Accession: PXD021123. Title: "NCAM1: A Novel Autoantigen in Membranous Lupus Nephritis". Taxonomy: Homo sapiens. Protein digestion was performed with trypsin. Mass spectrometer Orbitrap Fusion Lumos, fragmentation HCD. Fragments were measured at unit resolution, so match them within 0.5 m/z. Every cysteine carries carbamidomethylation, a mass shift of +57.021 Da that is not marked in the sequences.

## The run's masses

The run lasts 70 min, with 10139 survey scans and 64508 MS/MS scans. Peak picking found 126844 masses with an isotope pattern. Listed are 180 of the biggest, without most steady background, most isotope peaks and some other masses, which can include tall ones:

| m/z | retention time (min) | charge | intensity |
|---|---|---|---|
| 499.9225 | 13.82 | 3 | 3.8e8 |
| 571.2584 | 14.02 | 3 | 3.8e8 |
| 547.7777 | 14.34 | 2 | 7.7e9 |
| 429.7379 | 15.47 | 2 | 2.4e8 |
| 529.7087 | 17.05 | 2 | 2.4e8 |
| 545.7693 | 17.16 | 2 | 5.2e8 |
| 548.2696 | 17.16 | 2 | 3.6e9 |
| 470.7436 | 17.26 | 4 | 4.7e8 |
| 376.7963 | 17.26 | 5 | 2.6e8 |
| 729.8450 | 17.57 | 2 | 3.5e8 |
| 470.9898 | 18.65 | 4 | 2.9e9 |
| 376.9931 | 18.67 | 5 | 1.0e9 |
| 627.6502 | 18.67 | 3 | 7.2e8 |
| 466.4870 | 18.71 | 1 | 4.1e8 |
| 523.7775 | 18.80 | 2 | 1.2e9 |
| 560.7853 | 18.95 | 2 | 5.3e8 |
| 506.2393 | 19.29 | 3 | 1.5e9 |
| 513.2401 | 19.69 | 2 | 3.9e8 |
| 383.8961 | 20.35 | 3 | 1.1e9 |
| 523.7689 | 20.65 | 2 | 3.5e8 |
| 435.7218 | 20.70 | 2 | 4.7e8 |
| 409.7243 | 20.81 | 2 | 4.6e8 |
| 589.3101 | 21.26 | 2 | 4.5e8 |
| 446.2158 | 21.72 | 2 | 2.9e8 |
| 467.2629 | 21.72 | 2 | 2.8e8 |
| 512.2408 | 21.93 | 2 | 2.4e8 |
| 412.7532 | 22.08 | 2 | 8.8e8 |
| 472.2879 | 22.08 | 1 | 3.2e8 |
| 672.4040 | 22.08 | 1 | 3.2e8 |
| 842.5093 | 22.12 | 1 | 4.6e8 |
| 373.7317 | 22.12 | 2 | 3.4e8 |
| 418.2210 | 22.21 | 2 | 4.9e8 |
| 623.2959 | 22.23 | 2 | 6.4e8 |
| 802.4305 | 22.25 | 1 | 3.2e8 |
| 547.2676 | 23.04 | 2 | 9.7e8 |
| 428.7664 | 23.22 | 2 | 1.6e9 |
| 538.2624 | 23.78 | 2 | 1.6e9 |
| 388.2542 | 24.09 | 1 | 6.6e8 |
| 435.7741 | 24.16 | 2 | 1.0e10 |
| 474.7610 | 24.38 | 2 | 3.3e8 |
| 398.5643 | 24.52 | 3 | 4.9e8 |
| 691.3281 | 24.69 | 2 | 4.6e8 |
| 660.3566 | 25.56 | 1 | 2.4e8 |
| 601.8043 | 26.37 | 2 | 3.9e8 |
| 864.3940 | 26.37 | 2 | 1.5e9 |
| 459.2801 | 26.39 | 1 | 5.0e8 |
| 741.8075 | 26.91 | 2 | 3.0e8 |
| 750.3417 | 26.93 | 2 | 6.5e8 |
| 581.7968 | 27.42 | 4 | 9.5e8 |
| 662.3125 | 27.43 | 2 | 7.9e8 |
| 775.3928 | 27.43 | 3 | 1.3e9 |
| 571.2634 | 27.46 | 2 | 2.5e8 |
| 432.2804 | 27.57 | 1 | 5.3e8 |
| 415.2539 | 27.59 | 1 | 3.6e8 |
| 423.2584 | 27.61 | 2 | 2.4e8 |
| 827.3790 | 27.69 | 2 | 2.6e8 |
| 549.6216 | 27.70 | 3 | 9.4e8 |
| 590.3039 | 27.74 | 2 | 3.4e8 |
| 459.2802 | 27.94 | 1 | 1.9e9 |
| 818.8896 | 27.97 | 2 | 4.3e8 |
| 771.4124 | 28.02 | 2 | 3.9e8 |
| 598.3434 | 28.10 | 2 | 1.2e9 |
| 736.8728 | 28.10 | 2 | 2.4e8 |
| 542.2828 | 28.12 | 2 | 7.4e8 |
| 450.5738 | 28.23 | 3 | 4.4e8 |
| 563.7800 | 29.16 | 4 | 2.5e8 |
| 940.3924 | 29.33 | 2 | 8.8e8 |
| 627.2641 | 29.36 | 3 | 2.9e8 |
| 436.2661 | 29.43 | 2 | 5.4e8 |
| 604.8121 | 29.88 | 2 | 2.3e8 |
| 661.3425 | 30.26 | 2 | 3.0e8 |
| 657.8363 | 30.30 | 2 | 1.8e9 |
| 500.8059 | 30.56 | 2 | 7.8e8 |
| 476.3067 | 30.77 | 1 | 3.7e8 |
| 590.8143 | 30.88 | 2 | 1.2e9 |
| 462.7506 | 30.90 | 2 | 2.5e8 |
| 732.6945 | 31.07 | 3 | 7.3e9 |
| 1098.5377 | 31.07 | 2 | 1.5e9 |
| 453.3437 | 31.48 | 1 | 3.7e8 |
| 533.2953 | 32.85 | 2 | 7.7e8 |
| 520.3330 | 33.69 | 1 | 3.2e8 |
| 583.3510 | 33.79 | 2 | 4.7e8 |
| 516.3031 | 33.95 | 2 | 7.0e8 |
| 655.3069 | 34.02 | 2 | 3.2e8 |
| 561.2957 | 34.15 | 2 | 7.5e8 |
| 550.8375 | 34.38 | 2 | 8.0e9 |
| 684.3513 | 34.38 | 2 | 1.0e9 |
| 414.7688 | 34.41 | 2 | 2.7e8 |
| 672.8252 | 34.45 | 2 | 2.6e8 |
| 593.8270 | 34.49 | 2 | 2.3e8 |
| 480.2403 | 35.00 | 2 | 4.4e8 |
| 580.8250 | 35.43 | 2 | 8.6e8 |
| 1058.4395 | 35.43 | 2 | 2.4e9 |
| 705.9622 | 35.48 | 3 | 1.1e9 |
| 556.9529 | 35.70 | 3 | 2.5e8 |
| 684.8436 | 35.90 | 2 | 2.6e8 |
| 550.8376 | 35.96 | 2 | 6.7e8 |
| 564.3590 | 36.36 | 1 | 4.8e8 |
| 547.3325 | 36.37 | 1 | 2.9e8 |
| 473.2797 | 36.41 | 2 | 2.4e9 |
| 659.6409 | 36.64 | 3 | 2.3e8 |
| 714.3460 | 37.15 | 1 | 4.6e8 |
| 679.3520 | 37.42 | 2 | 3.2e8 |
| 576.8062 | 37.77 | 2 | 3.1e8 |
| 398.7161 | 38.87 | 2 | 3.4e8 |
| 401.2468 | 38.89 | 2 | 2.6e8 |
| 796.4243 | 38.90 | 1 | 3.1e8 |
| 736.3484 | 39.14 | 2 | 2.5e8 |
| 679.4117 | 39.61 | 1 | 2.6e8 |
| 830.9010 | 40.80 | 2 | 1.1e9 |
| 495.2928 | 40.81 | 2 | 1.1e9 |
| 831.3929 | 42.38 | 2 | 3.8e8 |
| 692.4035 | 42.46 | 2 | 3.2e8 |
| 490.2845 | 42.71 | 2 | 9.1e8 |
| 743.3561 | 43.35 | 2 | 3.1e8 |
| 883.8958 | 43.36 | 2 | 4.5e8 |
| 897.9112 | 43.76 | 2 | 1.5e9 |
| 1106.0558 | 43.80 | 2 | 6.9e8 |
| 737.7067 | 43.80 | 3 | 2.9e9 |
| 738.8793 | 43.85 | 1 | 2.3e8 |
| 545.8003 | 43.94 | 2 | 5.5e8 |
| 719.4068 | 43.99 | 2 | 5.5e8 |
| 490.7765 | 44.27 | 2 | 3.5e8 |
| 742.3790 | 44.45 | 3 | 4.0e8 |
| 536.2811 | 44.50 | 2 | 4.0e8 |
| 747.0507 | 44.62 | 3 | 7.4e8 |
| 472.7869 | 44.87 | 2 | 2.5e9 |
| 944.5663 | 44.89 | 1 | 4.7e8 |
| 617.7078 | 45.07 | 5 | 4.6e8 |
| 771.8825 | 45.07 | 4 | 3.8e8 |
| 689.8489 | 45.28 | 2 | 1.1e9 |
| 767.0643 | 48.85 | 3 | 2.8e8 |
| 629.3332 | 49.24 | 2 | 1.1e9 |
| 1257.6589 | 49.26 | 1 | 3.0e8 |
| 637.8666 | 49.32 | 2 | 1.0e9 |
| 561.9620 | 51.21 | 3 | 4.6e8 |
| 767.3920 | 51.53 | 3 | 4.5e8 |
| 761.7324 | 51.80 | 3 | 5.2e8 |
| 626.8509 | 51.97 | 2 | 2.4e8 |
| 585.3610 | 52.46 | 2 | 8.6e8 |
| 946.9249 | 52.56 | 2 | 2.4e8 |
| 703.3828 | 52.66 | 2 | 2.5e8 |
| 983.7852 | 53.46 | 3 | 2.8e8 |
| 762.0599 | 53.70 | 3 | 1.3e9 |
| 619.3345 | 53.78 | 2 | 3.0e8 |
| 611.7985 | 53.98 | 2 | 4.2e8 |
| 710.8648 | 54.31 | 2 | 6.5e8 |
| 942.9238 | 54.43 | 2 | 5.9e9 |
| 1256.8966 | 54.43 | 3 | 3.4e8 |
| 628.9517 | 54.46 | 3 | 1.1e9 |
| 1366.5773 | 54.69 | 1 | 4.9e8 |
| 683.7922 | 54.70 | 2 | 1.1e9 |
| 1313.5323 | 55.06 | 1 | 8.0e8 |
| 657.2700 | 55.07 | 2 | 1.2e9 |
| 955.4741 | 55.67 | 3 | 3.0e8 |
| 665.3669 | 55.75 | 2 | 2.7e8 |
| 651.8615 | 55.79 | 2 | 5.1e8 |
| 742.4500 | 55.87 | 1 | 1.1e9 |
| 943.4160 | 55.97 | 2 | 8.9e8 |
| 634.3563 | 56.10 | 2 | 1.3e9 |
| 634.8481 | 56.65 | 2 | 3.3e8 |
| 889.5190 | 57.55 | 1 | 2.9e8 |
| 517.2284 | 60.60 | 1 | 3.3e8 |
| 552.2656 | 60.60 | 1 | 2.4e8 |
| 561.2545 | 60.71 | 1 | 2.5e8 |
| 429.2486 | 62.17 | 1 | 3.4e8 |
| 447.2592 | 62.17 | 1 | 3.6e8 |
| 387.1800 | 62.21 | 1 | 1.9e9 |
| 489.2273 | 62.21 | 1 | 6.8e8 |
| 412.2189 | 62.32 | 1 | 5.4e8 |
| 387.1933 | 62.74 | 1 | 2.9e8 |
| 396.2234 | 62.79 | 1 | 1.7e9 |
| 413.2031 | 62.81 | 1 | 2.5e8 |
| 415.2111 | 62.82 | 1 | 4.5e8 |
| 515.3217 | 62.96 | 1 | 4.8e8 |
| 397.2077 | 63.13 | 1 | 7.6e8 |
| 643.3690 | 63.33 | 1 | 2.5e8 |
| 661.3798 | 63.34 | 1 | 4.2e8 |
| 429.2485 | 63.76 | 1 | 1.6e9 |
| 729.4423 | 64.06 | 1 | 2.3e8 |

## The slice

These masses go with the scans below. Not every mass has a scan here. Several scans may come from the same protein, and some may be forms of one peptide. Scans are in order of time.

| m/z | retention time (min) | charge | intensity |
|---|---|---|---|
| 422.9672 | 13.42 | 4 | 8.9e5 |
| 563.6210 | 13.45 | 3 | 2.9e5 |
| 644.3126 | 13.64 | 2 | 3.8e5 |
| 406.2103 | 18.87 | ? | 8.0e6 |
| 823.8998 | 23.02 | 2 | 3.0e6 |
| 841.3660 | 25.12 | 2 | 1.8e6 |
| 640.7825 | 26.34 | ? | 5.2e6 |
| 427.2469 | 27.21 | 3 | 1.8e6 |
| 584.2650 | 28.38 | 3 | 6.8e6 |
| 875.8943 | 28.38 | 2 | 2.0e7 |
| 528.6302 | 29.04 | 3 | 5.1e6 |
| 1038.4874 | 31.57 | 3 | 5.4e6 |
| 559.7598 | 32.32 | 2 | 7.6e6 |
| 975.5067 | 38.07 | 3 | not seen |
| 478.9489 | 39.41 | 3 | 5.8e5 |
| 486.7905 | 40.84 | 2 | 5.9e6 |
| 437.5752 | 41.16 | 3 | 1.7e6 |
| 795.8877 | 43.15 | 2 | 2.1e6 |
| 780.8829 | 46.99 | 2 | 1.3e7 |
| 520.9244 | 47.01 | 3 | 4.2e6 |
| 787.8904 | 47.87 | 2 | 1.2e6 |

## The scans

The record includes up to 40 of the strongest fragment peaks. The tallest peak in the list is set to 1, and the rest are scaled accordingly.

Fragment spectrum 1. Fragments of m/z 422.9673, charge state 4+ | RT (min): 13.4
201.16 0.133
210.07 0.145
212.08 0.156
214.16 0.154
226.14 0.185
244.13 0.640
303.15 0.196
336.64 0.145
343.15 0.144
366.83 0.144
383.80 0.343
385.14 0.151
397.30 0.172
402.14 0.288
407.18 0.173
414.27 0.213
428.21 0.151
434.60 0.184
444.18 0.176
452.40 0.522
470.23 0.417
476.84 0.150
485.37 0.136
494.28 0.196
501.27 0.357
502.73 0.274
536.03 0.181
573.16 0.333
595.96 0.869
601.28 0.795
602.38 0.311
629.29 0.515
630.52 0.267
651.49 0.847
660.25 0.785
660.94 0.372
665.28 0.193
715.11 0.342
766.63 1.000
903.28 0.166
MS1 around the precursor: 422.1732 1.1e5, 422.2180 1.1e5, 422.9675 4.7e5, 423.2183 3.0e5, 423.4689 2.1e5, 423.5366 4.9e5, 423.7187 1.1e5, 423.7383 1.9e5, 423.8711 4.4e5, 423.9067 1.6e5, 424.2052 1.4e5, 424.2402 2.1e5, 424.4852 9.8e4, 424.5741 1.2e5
Fragment annotation:
303.15,y2
343.15,b7^2
383.80,y6^2
385.14,y3-NH3 or b8-H2O^2
402.14,y3
452.40,y7^2
501.27,y4
502.73,y8^2
595.96,y10^2
629.29,y5
660.25,y11^2
766.63,y13^2 or y6
Possible peptides:
1) GVNVEGETHHQVVQR - 99%

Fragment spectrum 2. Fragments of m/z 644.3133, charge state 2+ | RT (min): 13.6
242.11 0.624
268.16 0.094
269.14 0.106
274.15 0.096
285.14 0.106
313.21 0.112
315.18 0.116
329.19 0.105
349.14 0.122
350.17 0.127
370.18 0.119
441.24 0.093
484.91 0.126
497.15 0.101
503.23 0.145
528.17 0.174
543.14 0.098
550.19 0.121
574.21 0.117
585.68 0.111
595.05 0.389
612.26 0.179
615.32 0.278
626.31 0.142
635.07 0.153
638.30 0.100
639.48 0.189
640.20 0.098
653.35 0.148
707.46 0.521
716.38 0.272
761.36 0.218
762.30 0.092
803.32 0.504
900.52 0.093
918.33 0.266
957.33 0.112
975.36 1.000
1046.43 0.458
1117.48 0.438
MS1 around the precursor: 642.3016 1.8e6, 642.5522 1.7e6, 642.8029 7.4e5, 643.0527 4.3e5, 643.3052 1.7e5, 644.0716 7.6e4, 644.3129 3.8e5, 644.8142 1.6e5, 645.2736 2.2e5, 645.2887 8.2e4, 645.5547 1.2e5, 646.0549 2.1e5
Fragment annotation:
242.11,b3
269.14,y2
285.14,a4
313.21,b4
370.18,y3 or b5
441.24,y4
528.17,y5
595.05,y13^2
615.32,y6
635.07,parent-H2O^2
716.38,y7
803.32,y8
918.33,y9 or b11
975.36,y10
1046.43,y11
1117.48,y12
Possible peptides:
1) VAAAGDSTSSATLH - 99%

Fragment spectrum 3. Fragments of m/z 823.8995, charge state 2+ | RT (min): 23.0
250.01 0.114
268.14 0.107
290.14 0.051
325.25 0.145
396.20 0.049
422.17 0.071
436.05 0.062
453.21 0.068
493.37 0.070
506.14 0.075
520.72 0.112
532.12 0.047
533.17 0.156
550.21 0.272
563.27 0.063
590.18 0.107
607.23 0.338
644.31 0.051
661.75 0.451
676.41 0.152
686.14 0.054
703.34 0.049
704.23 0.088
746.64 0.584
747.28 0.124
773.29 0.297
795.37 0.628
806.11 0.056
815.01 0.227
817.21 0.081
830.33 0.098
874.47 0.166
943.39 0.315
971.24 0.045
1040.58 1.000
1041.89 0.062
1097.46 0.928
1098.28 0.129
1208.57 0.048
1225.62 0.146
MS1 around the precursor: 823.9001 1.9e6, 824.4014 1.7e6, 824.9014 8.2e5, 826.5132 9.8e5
Fragment annotation:
250.01,b3-H2O
268.14,b3
325.25,b4
422.17,b5
506.14,y4
520.72,y10^2
532.12,b6-H2O
533.17,b6-NH3
550.21,b6
563.27,y5
590.18,b7-NH3
607.23,b7
661.75,y13^2
676.41,y6
686.14,b8-H2O
704.23,b8
746.64,y15^2
773.29,y7
795.37,y16^2
815.01,parent-H2O^2
817.21,b9
830.33,y8
874.47,b10
943.39,y9
971.24,b11
1040.58,y10
1097.46,y11
1098.28,y11 iso1
1208.57,y12-NH3
1225.62,y12
Possible peptides:
1) GPP[Oxidation]GPQGPP[Oxidation]GPP[Oxidation]GPSFR - 75%
2) something unlisted - 25%

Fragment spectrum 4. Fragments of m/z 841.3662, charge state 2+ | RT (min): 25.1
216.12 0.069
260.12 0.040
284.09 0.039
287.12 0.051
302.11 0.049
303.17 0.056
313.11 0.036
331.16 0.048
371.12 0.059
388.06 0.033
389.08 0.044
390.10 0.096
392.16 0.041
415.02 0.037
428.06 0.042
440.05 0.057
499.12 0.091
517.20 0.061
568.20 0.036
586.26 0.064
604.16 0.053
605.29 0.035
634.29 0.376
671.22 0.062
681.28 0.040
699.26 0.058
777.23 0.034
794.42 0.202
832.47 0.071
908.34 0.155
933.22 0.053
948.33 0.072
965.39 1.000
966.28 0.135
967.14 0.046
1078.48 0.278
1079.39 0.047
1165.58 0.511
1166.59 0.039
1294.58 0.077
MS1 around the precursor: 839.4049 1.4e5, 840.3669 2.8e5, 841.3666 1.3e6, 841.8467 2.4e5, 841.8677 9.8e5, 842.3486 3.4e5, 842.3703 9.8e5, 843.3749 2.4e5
Fragment annotation:
216.12,b3
313.11,b4-H2O
331.16,b4
371.12,b5-NH3
388.06,b5
390.10,y3
499.12,b6-H2O
517.20,b6
586.26,b7-H2O
604.16,b7
634.29,y5
699.26,b8-H2O
794.42,y6
832.47,parent-H2O^2
908.34,y7
948.33,y8-NH3
965.39,y8
966.28,y8 iso1
1078.48,y9
1079.39,y9 iso1
1165.58,y10
1166.59,y10 iso1
1294.58,y11
Possible peptides:
1) AGSDGESIGNCPFSQR - 99%

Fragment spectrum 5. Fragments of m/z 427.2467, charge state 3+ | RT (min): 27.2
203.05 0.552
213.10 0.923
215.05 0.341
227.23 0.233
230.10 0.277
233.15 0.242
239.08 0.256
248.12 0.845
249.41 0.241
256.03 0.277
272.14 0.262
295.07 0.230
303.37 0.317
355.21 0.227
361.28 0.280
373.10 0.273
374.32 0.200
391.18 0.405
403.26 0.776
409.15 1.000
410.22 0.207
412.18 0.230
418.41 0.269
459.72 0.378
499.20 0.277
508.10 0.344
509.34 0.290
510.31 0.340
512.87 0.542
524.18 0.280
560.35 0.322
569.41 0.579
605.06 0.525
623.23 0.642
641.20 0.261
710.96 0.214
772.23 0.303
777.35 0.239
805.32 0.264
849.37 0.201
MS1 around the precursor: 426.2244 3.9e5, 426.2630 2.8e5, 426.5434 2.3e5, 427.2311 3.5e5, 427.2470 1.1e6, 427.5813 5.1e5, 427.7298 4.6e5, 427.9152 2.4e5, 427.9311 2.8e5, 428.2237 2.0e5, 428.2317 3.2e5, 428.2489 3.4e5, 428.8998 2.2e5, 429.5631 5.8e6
Fragment annotation:
230.10,y2-H2O
248.12,y2
256.03,b3
361.28,y3
391.18,y7^2
499.20,b5
508.10,y4
512.87,y9^2
569.41,y10^2
605.06,y11^2
623.23,y5
772.23,b8
Possible peptides:
1) AALK[Methyl]TASDFITK - 85%
2) something unlisted - 15%

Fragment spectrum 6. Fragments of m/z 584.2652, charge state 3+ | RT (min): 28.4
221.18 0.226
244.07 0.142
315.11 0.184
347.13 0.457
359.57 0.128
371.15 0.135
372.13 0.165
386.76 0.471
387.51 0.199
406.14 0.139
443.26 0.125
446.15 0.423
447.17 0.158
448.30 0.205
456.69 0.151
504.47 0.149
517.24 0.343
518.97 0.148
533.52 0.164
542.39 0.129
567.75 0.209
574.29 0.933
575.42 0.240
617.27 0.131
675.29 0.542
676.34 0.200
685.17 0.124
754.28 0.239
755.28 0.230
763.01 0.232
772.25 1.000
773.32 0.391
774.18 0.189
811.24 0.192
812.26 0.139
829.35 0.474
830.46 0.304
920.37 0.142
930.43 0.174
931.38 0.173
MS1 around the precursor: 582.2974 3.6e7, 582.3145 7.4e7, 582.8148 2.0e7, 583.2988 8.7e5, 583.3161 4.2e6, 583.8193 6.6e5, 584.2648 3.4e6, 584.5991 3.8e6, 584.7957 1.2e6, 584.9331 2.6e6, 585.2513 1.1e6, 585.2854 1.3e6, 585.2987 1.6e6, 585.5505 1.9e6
Fragment annotation:
315.11,b3
347.13,y3
372.13,b4
386.76,y8^2
446.15,y4
447.17,y4 iso1
456.69,y10-H2O^2
517.24,y5
542.39,y12-H2O^2
574.29,y6
575.42,y6 iso1
617.27,y13^2
675.29,y7
676.34,y7 iso1
772.25,y8
773.32,y8 iso1
829.35,y9
830.46,y9 iso1
930.43,y10
Possible peptides:
1) GEQGFMGNTGPTGAVGDR - 99%

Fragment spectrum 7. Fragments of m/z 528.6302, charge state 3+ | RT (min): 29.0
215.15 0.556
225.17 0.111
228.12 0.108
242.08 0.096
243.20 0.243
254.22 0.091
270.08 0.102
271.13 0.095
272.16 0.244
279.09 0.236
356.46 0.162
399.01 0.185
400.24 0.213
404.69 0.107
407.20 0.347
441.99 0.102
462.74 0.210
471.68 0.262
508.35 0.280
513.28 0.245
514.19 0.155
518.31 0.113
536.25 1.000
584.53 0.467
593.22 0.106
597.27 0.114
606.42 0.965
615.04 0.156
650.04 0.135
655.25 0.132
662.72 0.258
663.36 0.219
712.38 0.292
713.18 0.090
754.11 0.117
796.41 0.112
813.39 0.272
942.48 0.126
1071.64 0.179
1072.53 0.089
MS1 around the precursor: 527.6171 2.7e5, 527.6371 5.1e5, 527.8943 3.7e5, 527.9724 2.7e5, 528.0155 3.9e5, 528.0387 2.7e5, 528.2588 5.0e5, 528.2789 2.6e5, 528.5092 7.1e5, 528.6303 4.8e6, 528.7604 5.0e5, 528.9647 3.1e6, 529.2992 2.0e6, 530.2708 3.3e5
Fragment annotation:
215.15,a2
225.17,b2-H2O
243.20,b2
254.22,y2-H2O
272.16,y2
400.24,y3
407.20,y8^2
471.68,y9^2
513.28,y4 or b4
536.25,y10^2 or b10^2
584.53,y5
593.22,b11^2
615.04,y11^2
655.25,y6
712.38,y7
713.18,y7 iso1
813.39,y8
942.48,y9
1071.64,y10 or b10
Possible peptides:
1) ELLR[Deamidated]EETGAALKPR - 90%

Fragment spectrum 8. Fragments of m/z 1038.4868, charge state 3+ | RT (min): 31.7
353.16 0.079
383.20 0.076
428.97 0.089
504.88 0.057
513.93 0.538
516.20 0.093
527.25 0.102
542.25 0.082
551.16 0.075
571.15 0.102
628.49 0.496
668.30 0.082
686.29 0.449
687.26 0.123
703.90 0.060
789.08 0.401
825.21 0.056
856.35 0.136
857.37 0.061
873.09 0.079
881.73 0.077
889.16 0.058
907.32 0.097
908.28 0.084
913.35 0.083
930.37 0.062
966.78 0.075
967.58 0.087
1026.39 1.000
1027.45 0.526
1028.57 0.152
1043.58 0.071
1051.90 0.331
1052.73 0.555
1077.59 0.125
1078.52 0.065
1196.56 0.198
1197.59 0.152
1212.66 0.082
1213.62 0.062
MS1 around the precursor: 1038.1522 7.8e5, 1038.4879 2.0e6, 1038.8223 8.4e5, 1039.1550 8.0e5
Fragment annotation: no assignments
Possible peptides: unassigned

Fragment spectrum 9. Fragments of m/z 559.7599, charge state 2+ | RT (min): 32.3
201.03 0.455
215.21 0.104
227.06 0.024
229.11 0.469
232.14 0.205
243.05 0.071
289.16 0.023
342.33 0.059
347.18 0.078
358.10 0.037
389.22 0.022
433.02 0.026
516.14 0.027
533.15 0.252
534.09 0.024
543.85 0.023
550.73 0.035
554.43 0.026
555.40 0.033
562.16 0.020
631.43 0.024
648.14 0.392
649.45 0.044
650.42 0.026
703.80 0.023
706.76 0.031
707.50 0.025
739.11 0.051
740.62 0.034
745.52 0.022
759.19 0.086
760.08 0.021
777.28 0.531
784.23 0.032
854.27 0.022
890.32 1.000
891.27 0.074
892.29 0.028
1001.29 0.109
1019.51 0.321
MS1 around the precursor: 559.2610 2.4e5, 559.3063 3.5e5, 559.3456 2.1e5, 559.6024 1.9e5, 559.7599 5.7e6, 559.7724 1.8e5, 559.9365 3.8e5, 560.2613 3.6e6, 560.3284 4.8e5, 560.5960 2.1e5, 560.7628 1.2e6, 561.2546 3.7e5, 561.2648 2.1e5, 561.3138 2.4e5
Fragment annotation:
201.03,a2
215.21,y2-NH3
229.11,b2
232.14,y2
342.33,b3
347.18,y3
389.22,y6^2
516.14,y4-NH3
533.15,y4
534.09,y4 iso1
550.73,parent-H2O^2
648.14,y5
759.19,y6-H2O
760.08,y6-H2O iso1
777.28,y6
890.32,y7
891.27,y7 iso1
1001.29,y8-H2O
1019.51,y8
Possible peptides:
1) VELEDWN[Deamidated]GR - 90%

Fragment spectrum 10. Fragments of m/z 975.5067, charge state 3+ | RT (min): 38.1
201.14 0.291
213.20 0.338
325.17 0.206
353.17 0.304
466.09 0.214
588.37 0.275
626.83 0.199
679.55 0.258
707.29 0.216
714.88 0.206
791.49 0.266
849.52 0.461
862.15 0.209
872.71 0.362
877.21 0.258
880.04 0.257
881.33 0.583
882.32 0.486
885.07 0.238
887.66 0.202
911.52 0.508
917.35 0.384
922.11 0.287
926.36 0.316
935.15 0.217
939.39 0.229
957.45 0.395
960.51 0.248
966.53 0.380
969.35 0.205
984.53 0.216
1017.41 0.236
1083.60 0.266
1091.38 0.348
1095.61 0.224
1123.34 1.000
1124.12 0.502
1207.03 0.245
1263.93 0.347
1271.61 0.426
Fragment annotation:
353.17,b7^2
872.71,b26^3
877.21,b9
939.39,b18^2
1095.61,a11
1123.34,b22^2
Possible peptides:
1) LMASKSSATVFQNPMGIIPSSPKNAGYK - 60%
2) something unlisted - 40%

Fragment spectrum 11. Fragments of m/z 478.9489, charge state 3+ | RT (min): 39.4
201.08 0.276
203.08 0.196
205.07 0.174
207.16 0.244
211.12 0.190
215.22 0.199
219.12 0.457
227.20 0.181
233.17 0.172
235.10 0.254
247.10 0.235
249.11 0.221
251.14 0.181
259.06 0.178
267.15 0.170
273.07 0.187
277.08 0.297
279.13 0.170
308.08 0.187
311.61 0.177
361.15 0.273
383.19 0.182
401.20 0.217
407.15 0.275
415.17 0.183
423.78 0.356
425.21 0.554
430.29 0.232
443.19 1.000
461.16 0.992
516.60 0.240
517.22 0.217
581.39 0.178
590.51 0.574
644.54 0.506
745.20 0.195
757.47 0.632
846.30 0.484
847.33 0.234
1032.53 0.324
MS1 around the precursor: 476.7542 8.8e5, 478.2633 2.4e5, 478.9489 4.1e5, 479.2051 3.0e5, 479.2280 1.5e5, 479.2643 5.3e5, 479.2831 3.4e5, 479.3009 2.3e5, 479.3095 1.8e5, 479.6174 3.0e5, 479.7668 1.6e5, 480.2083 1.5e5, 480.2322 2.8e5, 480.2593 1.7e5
Fragment annotation:
273.07,y4^2
423.78,y7^2
430.29,y3
516.60,y9^2
581.39,y10-H2O^2
590.51,y10^2
644.54,y5
846.30,y7
847.33,y7 iso1
1032.53,y9
Possible peptides:
1) GVVFSVTTVDLK[Methyl]R - 85%
2) something unlisted - 15%

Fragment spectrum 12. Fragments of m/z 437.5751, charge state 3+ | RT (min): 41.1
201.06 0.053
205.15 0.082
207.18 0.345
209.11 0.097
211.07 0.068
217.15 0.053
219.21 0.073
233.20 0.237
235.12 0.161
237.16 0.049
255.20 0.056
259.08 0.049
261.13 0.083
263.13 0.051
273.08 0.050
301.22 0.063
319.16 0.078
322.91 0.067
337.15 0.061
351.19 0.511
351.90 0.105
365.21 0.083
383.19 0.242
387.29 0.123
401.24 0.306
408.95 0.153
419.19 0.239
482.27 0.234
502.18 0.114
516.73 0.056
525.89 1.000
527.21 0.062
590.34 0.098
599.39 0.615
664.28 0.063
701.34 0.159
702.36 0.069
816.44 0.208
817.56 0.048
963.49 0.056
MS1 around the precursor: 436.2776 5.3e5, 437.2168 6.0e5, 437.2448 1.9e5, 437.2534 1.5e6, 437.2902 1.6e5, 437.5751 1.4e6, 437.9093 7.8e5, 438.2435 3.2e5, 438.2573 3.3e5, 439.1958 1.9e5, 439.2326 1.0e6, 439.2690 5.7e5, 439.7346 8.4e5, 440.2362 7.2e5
Fragment annotation:
233.20,a2
261.13,b2
322.91,y5^2
351.19,y6^2
387.29,y3
408.95,y7^2
482.27,y8^2
502.18,y4
516.73,y9-H2O^2
525.89,y9^2
590.34,y10-H2O^2
599.39,y10^2
701.34,y6
702.36,y6 iso1
816.44,y7
817.56,y7 iso1
963.49,y8
Possible peptides:
1) IFSFDGK[Methyl]DVLR - 80%
2) IFSFDGKD[Methyl]VLR - 10%
The fragments leave the site open.

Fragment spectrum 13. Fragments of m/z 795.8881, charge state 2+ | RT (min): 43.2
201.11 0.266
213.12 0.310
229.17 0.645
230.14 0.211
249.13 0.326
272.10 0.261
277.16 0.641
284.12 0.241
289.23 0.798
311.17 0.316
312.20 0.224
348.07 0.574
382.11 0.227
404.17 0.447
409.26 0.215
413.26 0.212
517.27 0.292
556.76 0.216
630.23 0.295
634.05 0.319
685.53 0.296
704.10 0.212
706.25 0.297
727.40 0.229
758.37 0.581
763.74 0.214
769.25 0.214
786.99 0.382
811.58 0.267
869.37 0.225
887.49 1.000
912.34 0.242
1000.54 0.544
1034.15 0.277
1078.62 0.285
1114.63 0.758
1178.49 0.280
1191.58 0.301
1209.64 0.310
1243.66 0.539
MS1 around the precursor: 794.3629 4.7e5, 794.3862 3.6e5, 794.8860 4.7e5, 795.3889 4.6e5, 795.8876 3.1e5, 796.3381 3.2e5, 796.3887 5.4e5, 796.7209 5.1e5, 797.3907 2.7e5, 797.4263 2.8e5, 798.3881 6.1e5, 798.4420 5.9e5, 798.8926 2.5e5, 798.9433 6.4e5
Fragment annotation: no assignments
Possible peptides: no confident match

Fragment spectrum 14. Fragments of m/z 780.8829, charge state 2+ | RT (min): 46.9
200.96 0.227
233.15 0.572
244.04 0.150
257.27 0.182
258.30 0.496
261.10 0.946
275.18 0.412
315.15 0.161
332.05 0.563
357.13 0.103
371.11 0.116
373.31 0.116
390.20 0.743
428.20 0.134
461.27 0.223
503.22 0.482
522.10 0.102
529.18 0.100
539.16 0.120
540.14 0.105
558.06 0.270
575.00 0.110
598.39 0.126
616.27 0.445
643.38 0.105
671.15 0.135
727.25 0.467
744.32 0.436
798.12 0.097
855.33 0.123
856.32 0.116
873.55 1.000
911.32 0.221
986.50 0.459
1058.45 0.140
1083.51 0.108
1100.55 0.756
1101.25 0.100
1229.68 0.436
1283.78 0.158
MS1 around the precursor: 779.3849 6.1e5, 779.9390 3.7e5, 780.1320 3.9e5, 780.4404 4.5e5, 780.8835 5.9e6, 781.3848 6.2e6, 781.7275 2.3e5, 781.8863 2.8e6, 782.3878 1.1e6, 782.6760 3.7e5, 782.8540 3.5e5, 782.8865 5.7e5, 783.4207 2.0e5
Fragment annotation:
233.15,a2
244.04,b2-NH3
261.10,b2
275.18,y2
332.05,b3
390.20,y3
428.20,y7-H2O^2
461.27,b4
503.22,y4
558.06,b5-NH3
598.39,y5-H2O
616.27,y5
671.15,b6-NH3
744.32,y6
855.33,y7-H2O
873.55,y7
986.50,y8
1058.45,b9
1083.51,y9-NH3
1100.55,y9
1229.68,y10
Possible peptides:
1) MEAENLEQLIDQK - 99%

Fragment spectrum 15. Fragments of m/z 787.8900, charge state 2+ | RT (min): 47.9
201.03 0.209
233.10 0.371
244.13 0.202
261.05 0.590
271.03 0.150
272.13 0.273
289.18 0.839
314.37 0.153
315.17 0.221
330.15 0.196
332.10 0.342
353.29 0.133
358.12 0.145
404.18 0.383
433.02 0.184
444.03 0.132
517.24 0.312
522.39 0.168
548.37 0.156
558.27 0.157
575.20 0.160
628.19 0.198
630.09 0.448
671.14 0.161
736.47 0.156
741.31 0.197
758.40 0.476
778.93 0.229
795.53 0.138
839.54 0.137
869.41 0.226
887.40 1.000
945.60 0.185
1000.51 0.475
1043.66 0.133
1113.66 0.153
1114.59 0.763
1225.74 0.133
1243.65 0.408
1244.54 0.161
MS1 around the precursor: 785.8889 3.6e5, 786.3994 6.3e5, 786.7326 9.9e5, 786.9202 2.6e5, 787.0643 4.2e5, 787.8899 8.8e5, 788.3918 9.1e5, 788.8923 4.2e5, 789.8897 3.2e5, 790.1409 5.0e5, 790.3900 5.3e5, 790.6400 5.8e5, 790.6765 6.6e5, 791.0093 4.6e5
Fragment annotation: no assignments
Possible peptides: unidentified

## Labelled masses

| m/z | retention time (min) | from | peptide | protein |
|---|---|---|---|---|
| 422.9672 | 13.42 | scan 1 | GVNVEGETHHQVVQR | NHERF2 |
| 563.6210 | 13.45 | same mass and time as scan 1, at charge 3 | GVNVEGETHHQVVQR | NHERF2 |
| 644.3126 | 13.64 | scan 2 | VAAAGDSTSSATLH | NPHS1 |
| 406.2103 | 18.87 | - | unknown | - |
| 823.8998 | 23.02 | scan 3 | GPP[Oxidation]GPQGPP[Oxidation]GPP[Oxidation]GPSFR (uncertain) | COL18A1, if the peptide is right |
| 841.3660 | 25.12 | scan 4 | AGSDGESIGNCPFSQR | CLIC4 |
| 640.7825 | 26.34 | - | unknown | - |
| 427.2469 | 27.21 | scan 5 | AALK[Methyl]TASDFITK | GSN |
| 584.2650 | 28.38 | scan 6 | GEQGFMGNTGPTGAVGDR | COL4A2 |
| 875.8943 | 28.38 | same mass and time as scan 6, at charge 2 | GEQGFMGNTGPTGAVGDR | COL4A2 |
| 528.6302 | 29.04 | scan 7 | ELLR[Deamidated]EETGAALKPR | COL18A1 |
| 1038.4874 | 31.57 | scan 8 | unknown | - |
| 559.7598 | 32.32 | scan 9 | VELEDWN[Deamidated]GR | FGG |
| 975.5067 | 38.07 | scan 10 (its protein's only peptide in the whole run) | LMASKSSATVFQNPMGIIPSSPKNAGYK (uncertain) | NRIP1, if the peptide is right (rests on one peptide) |
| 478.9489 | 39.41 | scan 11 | GVVFSVTTVDLK[Methyl]R | CLIC4 |
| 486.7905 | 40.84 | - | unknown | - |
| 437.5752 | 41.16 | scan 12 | IFSFDGK[Methyl]DVLR (site uncertain) | COL18A1 |
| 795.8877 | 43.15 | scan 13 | unknown | - |
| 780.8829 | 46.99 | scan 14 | MEAENLEQLIDQK | LAMC1 |
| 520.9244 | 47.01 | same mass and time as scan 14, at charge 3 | MEAENLEQLIDQK | LAMC1 |
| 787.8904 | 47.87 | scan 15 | unknown | - |

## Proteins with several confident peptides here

- Scans 4 and 11: 2 peptides of Chloride intracellular channel protein 4 (CLIC4, Q9Y696). These scans cover residues 25-40 and 49-61 of its 253 residues.
- Scans 7 and 12: 2 peptides of Collagen alpha-1(XVIII) chain (COL18A1, P39060). These scans cover residues 675-688 and 1671-1681 of its 1754 residues. Scan 3 may belong here too.